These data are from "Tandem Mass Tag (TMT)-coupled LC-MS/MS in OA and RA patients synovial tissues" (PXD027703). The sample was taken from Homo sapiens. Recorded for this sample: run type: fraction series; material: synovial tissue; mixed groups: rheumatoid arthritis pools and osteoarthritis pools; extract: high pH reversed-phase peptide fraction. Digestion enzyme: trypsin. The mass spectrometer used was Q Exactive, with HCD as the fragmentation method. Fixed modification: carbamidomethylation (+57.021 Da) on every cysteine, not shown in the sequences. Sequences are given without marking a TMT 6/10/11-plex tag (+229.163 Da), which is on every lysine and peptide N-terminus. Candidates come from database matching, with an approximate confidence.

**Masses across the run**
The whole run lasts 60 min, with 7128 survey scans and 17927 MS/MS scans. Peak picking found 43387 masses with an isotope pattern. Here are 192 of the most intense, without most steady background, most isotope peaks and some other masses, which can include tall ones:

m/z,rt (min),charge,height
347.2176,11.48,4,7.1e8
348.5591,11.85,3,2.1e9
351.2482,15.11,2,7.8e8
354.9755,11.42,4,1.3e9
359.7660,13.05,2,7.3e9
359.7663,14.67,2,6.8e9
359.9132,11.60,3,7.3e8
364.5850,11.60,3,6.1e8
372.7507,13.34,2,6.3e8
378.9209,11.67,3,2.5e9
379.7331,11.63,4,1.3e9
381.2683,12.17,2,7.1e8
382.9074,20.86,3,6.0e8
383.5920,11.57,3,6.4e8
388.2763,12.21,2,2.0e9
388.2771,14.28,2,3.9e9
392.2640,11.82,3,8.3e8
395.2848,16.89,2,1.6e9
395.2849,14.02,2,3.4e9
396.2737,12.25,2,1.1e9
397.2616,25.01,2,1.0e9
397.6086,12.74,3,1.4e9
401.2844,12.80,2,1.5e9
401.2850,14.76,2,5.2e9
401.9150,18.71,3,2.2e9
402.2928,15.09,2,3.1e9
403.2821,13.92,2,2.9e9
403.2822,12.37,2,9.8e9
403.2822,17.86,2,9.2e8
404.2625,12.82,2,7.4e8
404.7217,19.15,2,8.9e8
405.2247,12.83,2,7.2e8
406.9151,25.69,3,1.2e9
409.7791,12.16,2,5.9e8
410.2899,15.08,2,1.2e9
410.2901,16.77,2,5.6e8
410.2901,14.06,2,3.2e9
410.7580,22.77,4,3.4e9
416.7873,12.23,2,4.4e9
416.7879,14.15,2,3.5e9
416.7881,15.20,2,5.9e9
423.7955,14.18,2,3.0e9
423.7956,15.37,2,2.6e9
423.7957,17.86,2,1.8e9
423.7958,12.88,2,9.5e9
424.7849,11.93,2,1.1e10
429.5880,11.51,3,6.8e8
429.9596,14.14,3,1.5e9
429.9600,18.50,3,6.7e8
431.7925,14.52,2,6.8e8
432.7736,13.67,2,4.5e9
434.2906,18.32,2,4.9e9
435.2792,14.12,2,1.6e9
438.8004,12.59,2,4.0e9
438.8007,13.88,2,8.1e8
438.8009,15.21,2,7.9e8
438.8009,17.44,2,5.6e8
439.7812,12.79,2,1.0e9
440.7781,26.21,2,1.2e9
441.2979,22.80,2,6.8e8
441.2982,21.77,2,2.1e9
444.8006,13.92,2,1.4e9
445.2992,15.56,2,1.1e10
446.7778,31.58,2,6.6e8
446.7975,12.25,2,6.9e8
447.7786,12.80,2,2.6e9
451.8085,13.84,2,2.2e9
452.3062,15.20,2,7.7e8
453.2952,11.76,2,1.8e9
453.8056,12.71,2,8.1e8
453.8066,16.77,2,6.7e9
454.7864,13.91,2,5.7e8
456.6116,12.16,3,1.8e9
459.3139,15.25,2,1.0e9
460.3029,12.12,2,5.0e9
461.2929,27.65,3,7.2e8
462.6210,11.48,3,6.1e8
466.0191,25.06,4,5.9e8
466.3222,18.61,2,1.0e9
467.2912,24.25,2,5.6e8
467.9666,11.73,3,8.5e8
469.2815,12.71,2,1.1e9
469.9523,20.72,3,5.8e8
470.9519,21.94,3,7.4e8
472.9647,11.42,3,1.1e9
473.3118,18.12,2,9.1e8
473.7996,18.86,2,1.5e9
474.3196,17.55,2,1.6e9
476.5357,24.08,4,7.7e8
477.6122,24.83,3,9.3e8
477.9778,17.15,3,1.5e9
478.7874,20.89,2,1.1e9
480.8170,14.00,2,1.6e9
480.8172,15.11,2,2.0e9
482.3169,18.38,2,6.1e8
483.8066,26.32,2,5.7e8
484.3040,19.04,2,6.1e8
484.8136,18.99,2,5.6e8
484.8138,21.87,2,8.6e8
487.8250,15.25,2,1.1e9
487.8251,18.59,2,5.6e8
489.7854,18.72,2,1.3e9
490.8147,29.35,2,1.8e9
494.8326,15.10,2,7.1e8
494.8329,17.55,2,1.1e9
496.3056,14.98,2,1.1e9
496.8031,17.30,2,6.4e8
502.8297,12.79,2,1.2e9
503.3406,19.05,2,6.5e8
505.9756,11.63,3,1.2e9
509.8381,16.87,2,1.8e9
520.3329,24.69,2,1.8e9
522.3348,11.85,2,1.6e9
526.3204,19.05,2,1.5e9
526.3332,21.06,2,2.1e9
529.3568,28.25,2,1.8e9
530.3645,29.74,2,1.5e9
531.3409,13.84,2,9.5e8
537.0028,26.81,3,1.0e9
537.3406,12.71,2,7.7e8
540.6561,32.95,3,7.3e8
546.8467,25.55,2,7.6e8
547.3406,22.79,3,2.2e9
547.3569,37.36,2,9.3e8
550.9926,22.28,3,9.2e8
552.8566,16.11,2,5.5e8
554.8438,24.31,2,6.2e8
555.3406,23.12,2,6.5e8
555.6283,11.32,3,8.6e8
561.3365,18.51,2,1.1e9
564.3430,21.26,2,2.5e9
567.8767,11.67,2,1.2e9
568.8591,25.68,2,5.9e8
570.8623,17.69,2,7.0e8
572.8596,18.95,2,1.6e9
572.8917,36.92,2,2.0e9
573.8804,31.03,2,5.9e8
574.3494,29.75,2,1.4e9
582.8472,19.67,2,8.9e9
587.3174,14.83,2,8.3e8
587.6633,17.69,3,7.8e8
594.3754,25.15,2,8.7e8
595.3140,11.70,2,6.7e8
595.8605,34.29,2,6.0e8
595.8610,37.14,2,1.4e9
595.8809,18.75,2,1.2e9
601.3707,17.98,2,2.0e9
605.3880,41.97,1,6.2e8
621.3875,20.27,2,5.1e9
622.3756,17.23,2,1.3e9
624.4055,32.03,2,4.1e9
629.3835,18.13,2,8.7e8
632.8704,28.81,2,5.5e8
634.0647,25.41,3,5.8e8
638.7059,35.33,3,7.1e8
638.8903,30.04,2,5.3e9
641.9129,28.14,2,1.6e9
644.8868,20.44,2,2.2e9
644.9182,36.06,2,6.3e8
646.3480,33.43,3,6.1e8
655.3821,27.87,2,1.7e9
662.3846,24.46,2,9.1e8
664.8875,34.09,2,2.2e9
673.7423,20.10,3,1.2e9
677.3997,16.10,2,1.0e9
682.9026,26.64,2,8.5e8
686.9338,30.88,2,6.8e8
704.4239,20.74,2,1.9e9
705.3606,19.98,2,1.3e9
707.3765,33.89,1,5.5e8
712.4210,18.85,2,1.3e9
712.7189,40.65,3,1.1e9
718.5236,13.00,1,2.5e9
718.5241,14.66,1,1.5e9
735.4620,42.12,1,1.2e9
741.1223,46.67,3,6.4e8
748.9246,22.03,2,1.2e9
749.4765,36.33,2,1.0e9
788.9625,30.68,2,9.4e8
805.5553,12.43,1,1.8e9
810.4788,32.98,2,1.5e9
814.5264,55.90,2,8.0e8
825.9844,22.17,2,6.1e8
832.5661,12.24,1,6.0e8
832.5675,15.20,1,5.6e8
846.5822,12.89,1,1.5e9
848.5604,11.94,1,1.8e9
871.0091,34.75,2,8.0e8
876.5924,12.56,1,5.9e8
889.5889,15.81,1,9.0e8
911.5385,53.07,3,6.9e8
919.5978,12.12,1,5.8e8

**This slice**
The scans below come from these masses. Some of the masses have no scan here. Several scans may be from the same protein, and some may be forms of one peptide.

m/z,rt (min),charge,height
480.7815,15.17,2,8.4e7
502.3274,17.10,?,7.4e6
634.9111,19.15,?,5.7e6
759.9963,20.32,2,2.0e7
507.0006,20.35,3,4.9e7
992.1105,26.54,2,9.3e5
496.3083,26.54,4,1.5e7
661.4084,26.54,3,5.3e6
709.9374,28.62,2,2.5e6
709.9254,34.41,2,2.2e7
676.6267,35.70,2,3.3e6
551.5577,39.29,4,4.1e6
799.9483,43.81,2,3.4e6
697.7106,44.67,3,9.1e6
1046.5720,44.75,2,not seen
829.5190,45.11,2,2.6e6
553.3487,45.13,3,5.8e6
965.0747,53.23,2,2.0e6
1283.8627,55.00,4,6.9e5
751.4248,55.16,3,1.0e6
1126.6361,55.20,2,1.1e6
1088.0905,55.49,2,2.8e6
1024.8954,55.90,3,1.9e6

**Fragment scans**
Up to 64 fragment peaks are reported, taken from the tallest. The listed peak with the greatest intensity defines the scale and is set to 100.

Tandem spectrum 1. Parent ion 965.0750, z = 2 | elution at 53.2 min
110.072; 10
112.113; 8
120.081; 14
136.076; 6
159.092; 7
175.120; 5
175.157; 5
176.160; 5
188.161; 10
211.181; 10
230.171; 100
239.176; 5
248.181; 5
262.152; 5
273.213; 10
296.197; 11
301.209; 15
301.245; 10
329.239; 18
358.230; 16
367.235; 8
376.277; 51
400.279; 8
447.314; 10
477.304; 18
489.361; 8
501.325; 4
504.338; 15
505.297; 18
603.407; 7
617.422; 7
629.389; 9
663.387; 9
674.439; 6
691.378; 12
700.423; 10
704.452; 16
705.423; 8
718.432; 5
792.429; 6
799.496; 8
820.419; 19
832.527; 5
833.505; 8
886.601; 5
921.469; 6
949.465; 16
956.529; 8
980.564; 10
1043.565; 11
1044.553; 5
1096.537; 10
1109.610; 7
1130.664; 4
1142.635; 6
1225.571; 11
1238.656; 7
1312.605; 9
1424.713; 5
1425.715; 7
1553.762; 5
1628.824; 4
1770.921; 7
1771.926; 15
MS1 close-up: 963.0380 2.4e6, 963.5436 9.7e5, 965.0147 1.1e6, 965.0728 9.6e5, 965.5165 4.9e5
Marked peaks:
376.277	y1
447.314	y2
674.439	y4
886.601	y6
1130.664	y8
329.239	b1
400.279	b2
501.325	b3
629.389	b4
700.423	b5
799.496	b6
1043.565	b8
1142.635	b9
301.245	a1
230.171	cleaved tag
Top candidate: VATQAVEDVLNIAK (prob. 0.99)
Source protein: NAD kinase 2, mitochondrial (NADK2, Q4G0N4)

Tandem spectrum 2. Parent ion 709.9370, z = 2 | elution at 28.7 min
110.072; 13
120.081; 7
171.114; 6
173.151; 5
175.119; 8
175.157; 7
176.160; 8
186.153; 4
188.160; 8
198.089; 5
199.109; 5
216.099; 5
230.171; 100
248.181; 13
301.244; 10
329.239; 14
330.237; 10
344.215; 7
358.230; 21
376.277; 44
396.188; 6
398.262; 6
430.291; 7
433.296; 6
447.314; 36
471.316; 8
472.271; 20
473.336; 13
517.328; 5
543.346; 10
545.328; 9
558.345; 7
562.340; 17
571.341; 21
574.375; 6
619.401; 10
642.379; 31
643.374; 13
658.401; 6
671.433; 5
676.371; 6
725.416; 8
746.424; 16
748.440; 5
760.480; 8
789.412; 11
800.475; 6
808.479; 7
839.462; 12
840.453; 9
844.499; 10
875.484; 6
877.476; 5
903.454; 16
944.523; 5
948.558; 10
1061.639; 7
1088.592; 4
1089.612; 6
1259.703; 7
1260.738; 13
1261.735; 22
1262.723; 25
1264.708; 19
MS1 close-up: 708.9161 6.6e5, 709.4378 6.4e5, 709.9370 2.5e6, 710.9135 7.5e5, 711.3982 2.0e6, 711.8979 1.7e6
Marked peaks:
376.277	y1
619.401	y4
748.440	y5
948.558	y7
1061.639	y8
358.230	b1
471.316	b2
558.345	b3
671.433	b4
800.475	b5
944.523	b7
844.499	y6-NH3
330.237	a1
230.171	cleaved tag
Top candidate: QISLEGSVK (prob. 0.99)
Source protein: Caveolae-associated protein 2 (CAVIN2, O95810)

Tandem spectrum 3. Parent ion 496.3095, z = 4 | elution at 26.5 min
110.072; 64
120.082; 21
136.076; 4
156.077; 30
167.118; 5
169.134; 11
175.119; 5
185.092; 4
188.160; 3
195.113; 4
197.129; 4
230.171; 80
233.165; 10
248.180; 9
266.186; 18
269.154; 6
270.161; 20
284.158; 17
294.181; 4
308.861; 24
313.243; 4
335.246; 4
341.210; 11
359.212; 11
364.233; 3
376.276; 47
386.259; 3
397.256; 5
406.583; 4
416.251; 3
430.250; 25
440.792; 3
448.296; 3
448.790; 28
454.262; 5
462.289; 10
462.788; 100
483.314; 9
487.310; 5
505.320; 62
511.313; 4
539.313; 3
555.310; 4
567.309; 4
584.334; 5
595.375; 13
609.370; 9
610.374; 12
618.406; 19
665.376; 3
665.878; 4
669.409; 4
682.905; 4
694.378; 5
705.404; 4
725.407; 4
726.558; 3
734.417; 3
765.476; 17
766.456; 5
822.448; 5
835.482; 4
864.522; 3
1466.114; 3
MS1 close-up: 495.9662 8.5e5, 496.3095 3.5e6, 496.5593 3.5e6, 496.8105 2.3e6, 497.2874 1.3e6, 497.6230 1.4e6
Marked peaks:
376.276	y1
505.320	y2
618.406	y3
765.476	y4
359.212	b1
430.250	b2
567.309	b3
284.158	b3²⁺
462.788	b4²⁺
308.861	b4³⁺
511.313	b5²⁺
341.210	b5³⁺
609.370	b7²⁺
406.583	b7³⁺
682.905	b8²⁺
487.310	y2-H2O
539.313	a3
167.118	int PP-CO
169.134	int PV-CO
195.113	int PP
197.129	int PV
294.181	int PPV
110.072	H immonium
120.082	F immonium
230.171	cleaved tag
Top candidate: EAHKPPVFIEK (prob. 0.99)
Source protein: Palladin (PALLD, Q8WX93)

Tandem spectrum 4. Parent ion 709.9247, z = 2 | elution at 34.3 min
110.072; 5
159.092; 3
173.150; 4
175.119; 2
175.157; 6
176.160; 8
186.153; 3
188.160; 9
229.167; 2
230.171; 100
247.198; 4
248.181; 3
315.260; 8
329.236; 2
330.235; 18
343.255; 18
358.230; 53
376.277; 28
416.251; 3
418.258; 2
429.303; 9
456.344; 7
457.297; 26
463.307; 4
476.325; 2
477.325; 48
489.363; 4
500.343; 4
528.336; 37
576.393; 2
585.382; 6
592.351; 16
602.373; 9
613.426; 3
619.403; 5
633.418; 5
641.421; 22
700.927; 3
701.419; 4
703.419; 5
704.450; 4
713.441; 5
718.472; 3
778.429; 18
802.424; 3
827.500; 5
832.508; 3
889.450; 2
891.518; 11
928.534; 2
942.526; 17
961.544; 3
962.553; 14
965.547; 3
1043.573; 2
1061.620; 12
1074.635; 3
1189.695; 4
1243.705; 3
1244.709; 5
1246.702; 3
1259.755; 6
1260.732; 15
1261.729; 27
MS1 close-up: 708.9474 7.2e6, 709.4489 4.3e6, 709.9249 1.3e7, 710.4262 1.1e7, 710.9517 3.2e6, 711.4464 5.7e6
Marked peaks:
376.277	y1
477.325	y2
592.351	y3
778.429	y4
891.518	y5
962.553	y6
1061.620	y7
358.230	b1
457.297	b2
528.336	b3
641.421	b4
827.500	b5
942.526	b6
1043.573	b7
330.235	a1
429.303	a2
500.343	a3
613.426	a4
700.927	precursor-H2O²⁺
701.419	precursor-NH3²⁺
159.092	W immonium
230.171	cleaved tag
Top candidate: QVALWDTK (prob. 0.99)
Source protein: Coronin-1A (CORO1A, P31146)

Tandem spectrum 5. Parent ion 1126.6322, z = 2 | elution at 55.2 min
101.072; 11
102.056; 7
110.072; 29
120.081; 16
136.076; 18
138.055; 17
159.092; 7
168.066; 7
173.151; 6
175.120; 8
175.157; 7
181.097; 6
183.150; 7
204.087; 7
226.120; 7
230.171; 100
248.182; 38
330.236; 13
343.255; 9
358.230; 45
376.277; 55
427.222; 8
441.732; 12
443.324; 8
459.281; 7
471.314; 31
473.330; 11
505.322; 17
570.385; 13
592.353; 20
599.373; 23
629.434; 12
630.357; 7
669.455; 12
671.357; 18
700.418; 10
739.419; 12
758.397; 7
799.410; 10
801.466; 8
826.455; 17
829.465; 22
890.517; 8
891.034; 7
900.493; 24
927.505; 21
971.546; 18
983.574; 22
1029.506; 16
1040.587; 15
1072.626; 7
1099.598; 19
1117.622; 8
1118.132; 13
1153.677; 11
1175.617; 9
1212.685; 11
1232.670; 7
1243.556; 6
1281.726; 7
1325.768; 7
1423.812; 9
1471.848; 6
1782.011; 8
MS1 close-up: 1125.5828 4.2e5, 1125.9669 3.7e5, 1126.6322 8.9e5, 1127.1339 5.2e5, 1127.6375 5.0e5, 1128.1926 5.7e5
Marked peaks:
376.277	y1
505.322	y2
592.353	y3
739.419	y4
826.455	y5
927.505	y6
1040.587	y7
1153.677	y8
1281.726	y9
1423.812	y11
358.230	b1
471.314	b2
599.373	b3
700.418	b4
829.465	b5
900.493	b6
971.546	b7
1099.598	b8
1212.685	b9
1325.768	b10
330.236	a1
443.324	a2
801.466	a5
1117.622	precursor-H2O²⁺
1118.132	precursor-NH3²⁺
101.072	Q immonium
102.056	E immonium
120.081	F immonium
230.171	cleaved tag
Top candidate: QIQTEAAQLLTSFSEK (prob. 0.99)
Source protein: Regulator of microtubule dynamics protein 1 (RMDN1, Q96DB5)

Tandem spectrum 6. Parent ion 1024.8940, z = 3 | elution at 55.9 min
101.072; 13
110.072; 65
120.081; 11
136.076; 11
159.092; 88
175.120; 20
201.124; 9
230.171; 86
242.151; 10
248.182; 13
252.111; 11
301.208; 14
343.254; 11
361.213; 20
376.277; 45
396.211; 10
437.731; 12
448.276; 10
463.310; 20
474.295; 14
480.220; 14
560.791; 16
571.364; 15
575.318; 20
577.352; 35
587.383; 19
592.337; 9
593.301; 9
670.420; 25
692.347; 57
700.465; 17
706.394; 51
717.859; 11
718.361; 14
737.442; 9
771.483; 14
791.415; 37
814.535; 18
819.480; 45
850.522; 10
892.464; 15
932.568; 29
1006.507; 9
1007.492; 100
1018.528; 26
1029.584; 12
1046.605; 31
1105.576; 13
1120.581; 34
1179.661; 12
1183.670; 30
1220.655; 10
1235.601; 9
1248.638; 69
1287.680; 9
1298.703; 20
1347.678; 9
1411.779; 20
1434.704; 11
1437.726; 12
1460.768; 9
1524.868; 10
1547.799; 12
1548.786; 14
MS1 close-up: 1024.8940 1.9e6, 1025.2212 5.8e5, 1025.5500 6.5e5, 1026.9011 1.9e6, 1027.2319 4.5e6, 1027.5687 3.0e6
Marked peaks:
376.277	y1
463.310	y2
577.352	y3
706.394	y4
819.480	y5
932.568	y6
1046.605	y7
1183.670	y8
592.337	y8²⁺
1298.703	y9
1411.779	y10
1524.868	y11
301.208	b1
448.276	b2
692.347	b4
791.415	b5
892.464	b6
1007.492	b7
1120.581	b8
1248.638	b9
1434.704	b10
1547.799	b11
1029.584	y7-NH3
201.124	int VT
242.151	int LQ
252.111	int HN
480.220	int LDHN
101.072	Q immonium
110.072	H immonium
120.081	F immonium
159.092	W immonium
230.171	cleaved tag
Top candidate: AFEN(deam)VTDLQWLILDHNLLENSK as its M+1 isotope (prob. 0.90)
Source protein: Lumican (LUM, P51884)

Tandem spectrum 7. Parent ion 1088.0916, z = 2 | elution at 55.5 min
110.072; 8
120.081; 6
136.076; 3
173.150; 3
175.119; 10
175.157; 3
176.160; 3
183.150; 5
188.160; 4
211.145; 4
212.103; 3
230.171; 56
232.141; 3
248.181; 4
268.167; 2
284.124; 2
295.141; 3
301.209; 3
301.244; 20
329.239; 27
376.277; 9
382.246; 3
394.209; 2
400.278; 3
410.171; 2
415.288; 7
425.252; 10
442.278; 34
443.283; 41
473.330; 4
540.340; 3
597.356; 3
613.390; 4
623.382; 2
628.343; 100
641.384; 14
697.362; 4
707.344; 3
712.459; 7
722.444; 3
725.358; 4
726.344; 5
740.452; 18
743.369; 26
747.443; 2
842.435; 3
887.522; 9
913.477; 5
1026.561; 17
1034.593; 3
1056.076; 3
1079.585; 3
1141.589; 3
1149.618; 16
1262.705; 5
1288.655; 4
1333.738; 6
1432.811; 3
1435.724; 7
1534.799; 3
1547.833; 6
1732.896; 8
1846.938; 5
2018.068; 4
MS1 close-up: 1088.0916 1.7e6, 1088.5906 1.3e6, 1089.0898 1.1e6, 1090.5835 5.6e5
Marked peaks:
175.119	y1
232.141	y2
442.278	y4
628.343	y6
743.369	y7
842.435	y8
913.477	y9
1026.561	y10
1141.589	y11
1288.655	y12
1435.724	y13
1534.799	y14
1732.896	y16
1846.938	y17
329.239	b1
443.283	b2
540.340	b3
641.384	b4
740.452	b5
887.522	b6
1034.593	b7
1149.618	b8
1262.705	b9
1333.738	b10
1432.811	b11
1547.833	b12
425.252	y4-NH3
725.358	y7-H2O
726.344	y7-NH3
722.444	b5-H2O
301.244	a1
415.288	a2
613.390	a4
712.459	a5
1079.585	precursor-NH3²⁺
183.150	int PL-CO
211.145	int PL
212.103	int NP
268.167	int PLG
284.124	int GEP
410.171	int FFD
707.344	int PTVFFD
120.081	F immonium
230.171	cleaved tag
Top candidate: VNPTVFFDIAVDGEPLGR (prob. 0.99)
Source protein: Peptidyl-prolyl cis-trans isomerase A (PPIA, P62937)

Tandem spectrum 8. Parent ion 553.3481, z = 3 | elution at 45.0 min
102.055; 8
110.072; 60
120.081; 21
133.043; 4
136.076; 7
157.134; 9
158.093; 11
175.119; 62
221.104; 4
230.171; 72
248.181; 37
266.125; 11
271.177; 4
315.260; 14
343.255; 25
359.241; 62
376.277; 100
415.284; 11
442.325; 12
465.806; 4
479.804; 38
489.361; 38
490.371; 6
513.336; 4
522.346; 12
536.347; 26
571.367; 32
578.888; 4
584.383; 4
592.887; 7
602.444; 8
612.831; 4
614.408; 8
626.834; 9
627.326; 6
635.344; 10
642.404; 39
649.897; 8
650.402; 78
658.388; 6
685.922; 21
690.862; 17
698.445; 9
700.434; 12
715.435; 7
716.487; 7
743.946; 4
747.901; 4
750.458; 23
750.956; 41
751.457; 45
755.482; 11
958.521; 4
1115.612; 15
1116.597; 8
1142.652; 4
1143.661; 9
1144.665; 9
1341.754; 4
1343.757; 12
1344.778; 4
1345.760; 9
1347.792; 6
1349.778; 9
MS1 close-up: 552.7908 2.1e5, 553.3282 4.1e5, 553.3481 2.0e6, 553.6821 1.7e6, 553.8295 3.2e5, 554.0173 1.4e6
Marked peaks:
175.119	y1
359.241	y3
700.434	y6
958.521	y8
658.388	y9²⁺
343.255	b1
415.284	b3²⁺
479.804	b4²⁺
536.347	b5²⁺
592.887	b6²⁺
650.402	b7²⁺
685.922	b8²⁺
158.093	y1-NH3
271.177	y2-NH3
315.260	a1
102.055	E immonium
230.171	cleaved tag
Top candidate: LKEELIDAIR (prob. 0.99)
Source protein: Protein enabled homolog (ENAH, Q8N8S7)

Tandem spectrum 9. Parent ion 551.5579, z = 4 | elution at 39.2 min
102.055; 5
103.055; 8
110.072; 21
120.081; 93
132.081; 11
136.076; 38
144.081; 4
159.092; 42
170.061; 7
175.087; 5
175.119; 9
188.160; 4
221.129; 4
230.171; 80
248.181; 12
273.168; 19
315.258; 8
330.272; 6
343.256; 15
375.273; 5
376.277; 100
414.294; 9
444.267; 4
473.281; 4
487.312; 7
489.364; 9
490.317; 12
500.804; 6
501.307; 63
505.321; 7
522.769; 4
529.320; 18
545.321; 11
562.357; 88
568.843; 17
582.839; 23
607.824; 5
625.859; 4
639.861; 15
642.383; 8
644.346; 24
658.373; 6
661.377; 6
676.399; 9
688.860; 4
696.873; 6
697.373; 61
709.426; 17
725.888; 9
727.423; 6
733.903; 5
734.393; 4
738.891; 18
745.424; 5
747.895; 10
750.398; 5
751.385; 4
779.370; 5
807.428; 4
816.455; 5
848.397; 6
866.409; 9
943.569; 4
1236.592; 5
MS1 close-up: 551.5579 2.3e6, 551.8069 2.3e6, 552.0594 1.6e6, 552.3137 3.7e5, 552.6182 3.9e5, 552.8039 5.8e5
Marked peaks:
376.277	y1
562.357	y2
709.426	y3
343.256	b1
414.294	b2
529.320	b3
644.346	b4
501.307	b5²⁺
582.839	b6²⁺
639.861	b7²⁺
697.373	b8²⁺
747.895	b9²⁺
273.168	y2-NH3²⁺
688.860	b8-NH3²⁺
738.891	b9-H2O²⁺
315.258	a1
750.398	int DKYN
751.385	int DDKY
120.081	F immonium
136.076	Y immonium
159.092	W immonium
230.171	cleaved tag
Top candidate: IADDKYNDTFWK (prob. 0.99)
Source protein: Endoplasmin (HSP90B1, P14625)

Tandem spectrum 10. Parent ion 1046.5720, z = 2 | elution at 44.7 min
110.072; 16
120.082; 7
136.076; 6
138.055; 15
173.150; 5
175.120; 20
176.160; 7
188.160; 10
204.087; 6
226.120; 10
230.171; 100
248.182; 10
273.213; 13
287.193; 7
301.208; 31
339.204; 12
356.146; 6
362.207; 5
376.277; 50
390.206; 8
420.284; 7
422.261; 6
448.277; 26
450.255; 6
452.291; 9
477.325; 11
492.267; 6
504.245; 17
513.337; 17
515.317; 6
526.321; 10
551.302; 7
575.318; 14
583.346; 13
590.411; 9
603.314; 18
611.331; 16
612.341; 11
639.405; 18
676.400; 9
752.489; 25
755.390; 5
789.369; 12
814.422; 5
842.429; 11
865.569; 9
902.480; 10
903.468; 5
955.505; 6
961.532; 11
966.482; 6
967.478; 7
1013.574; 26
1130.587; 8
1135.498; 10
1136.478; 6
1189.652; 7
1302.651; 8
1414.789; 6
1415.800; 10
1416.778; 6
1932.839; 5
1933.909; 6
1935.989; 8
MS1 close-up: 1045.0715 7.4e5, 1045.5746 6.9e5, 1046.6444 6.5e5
Marked peaks:
376.277	y1
513.337	y2
676.400	y3
961.532	y6
1189.652	y8
390.206	b1
504.245	b2
603.314	b3
902.480	b5
1130.587	b7
1302.651	b9
362.207	a1
575.318	a3
110.072	H immonium
136.076	Y immonium
230.171	cleaved tag
Top candidate: CNVWILDGDLYHK as its M+1 isotope (prob. 0.90)
Source protein: Cytoplasmic dynein 1 light intermediate chain 1 (DYNC1LI1, Q9Y6G9) (or a close relative)

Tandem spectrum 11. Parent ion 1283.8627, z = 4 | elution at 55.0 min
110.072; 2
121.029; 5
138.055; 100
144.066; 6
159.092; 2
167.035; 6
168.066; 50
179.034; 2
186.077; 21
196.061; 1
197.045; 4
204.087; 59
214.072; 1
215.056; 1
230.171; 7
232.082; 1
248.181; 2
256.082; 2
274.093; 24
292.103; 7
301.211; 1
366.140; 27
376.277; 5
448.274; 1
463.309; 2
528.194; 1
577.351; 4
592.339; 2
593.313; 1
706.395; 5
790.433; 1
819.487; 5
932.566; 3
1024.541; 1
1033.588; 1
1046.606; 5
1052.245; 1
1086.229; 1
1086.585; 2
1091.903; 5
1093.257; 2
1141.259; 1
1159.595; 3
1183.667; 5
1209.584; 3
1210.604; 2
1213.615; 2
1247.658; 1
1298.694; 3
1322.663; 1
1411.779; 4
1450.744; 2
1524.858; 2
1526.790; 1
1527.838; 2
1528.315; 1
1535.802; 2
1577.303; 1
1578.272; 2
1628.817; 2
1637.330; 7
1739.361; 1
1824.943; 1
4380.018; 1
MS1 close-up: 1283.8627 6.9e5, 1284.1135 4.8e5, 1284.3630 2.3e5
Marked peaks: none made
Top candidate: unknown

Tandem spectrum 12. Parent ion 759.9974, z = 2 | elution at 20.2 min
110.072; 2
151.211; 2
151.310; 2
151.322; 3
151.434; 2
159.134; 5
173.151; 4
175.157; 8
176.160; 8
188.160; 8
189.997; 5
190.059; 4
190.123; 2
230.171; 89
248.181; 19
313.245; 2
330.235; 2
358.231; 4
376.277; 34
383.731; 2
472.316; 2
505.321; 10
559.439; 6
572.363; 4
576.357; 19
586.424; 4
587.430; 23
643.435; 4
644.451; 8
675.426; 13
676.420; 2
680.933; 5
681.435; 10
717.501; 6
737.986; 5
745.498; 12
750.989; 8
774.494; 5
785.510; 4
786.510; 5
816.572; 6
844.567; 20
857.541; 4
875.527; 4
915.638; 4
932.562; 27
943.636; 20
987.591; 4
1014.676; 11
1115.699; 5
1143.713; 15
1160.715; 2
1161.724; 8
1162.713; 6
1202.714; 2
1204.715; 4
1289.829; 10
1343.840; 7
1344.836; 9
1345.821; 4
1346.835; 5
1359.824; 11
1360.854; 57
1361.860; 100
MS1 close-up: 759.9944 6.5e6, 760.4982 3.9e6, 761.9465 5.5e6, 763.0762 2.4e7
Marked peaks:
376.277	y1
505.321	y2
576.357	y3
675.426	y4
774.494	y5
932.562	y7
587.430	b1
644.451	b2
745.498	b3
844.567	b4
943.636	b5
1014.676	b6
1143.713	b7
572.363	b7²⁺
559.439	a1
717.501	a3
816.572	a4
915.638	a5
750.989	precursor-H2O²⁺
230.171	cleaved tag
Top candidate: KGTVVAEK (prob. 0.99)
Source protein: Coronin-1A (CORO1A, P31146)

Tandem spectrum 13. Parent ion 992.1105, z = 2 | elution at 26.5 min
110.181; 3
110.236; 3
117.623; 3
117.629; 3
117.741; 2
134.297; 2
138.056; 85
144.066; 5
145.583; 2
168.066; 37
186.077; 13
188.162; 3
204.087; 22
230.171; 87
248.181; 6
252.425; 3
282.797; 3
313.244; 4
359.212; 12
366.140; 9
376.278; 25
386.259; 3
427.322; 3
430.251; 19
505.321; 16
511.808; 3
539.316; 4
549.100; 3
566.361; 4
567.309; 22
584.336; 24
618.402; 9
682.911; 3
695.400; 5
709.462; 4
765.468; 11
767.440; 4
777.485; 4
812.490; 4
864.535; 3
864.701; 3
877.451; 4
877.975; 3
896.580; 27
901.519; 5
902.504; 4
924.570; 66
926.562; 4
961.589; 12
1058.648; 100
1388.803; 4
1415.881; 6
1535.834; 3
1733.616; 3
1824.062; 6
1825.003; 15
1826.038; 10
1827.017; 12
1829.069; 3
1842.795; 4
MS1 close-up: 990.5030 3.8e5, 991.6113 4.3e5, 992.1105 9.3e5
Marked peaks:
376.278	y1
505.321	y2
618.402	y3
765.468	y4
864.535	y5
961.589	y6
1058.648	y7
1415.881	y8
812.490	y10²⁺
359.212	b1
430.251	b2
567.309	b3
924.570	b4
682.911	b8²⁺
539.316	a3
566.361	int AHK
230.171	cleaved tag
Top candidate: EAHKPPVFIEK as its M+1 isotope (prob. 0.99)
Source protein: Palladin (PALLD, Q8WX93)

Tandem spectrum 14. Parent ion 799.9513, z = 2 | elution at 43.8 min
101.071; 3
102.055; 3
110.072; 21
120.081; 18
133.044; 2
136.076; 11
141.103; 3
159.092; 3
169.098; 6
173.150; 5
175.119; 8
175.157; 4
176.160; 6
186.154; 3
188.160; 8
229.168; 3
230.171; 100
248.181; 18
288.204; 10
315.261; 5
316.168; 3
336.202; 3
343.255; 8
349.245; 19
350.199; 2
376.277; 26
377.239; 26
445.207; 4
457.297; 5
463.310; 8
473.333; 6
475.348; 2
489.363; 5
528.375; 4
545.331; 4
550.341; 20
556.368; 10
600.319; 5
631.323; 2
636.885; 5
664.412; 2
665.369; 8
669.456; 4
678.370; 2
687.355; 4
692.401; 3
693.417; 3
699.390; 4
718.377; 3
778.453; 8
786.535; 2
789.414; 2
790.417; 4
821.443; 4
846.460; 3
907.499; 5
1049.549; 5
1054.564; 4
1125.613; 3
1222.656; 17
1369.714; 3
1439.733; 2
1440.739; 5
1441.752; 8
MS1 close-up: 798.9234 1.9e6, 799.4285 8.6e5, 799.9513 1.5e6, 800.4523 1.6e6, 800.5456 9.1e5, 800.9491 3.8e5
Marked peaks:
376.277	y1
463.310	y2
550.341	y3
665.369	y4
778.453	y5
907.499	y6
1054.564	y7
1125.613	y8
1222.656	y9
377.239	b1
545.331	b3
692.401	b4
821.443	b5
1049.549	b7
349.245	a1
316.168	int PAF
445.207	int PAFE
102.055	E immonium
120.081	F immonium
230.171	cleaved tag
Top candidate: FPAFELDSSK (prob. 0.99)
Source protein: LanC-like protein 2 (LANCL2, Q9NS86)

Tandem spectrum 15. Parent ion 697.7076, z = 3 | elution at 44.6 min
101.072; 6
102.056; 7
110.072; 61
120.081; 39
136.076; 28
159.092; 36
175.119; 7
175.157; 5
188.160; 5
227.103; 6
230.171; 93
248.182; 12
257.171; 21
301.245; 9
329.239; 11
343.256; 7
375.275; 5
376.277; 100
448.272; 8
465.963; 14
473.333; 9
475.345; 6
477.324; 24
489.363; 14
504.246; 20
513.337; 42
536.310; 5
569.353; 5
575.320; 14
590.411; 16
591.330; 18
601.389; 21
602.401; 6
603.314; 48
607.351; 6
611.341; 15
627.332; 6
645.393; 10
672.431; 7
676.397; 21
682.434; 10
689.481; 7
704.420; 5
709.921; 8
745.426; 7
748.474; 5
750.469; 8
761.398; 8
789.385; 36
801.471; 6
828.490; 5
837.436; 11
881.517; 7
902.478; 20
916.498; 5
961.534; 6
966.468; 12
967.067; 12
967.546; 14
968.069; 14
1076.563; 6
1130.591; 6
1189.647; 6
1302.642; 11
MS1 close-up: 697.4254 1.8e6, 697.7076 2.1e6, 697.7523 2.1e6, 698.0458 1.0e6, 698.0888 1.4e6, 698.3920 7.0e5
Marked peaks:
376.277	y1
513.337	y2
257.171	y2²⁺
676.397	y3
961.534	y6
1076.563	y7
1189.647	y8
504.246	b2
603.314	b3
902.478	b5
1130.591	b7
1302.642	b9
575.320	a3
110.072	H immonium
136.076	Y immonium
159.092	W immonium
230.171	cleaved tag
Top candidate: CNVWILDGDLYHK (prob. 0.99)
Source protein: Cytoplasmic dynein 1 light intermediate chain 1 (DYNC1LI1, Q9Y6G9) (or a close relative)

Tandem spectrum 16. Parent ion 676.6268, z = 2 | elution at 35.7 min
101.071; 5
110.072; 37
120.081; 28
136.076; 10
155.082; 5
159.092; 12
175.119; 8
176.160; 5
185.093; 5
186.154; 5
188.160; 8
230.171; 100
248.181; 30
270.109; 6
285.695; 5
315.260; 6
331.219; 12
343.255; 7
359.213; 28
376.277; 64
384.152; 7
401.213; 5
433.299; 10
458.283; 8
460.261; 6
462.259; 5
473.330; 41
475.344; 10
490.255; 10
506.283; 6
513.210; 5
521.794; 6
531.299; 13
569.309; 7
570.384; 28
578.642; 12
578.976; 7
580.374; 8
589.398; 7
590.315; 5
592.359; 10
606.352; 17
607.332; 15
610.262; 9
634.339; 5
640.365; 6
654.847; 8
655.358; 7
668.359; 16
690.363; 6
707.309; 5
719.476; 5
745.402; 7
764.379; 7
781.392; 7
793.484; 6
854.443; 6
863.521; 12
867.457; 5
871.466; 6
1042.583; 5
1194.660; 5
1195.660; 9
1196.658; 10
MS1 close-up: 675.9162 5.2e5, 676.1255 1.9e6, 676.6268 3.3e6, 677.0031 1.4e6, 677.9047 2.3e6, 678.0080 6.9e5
Marked peaks: none made
Top candidate: none found

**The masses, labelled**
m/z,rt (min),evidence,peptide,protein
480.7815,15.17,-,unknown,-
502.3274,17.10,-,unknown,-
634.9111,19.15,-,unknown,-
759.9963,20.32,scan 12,KGTVVAEK,CORO1A
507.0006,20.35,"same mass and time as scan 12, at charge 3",KGTVVAEK,CORO1A
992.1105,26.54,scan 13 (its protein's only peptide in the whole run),EAHKPPVFIEK as its M+1 isotope,PALLD (rests on one peptide)
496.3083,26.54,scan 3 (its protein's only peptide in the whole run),EAHKPPVFIEK,PALLD (rests on one peptide)
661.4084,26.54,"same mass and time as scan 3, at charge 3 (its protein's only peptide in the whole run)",EAHKPPVFIEK,PALLD (rests on one peptide)
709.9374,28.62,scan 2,QISLEGSVK,CAVIN2
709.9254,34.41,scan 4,QVALWDTK,CORO1A
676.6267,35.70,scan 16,unknown,-
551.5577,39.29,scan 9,IADDKYNDTFWK,HSP90B1
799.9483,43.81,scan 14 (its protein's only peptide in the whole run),FPAFELDSSK,LANCL2 (rests on one peptide)
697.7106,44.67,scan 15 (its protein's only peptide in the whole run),CNVWILDGDLYHK,DYNC1LI1 (or a close relative) (rests on one peptide)
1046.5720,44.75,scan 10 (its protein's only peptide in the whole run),CNVWILDGDLYHK as its M+1 isotope,DYNC1LI1 (or a close relative) (rests on one peptide)
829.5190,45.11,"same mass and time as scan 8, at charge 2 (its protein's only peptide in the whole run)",LKEELIDAIR,ENAH (rests on one peptide)
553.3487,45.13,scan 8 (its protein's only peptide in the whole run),LKEELIDAIR,ENAH (rests on one peptide)
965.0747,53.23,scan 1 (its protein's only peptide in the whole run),VATQAVEDVLNIAK,NADK2 (rests on one peptide)
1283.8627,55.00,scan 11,unknown,-
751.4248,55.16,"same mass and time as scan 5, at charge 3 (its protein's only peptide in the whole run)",QIQTEAAQLLTSFSEK,RMDN1 (rests on one peptide)
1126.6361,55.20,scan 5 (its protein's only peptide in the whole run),QIQTEAAQLLTSFSEK,RMDN1 (rests on one peptide)
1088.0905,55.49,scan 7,VNPTVFFDIAVDGEPLGR,PPIA
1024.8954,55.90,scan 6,AFEN(deam)VTDLQWLILDHNLLENSK as its M+1 isotope,LUM

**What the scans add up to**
- Scans 4 and 12: 2 peptides of Coronin-1A (CORO1A, P31146). These scans cover residues 207-214 and 246-253 of its 461 residues.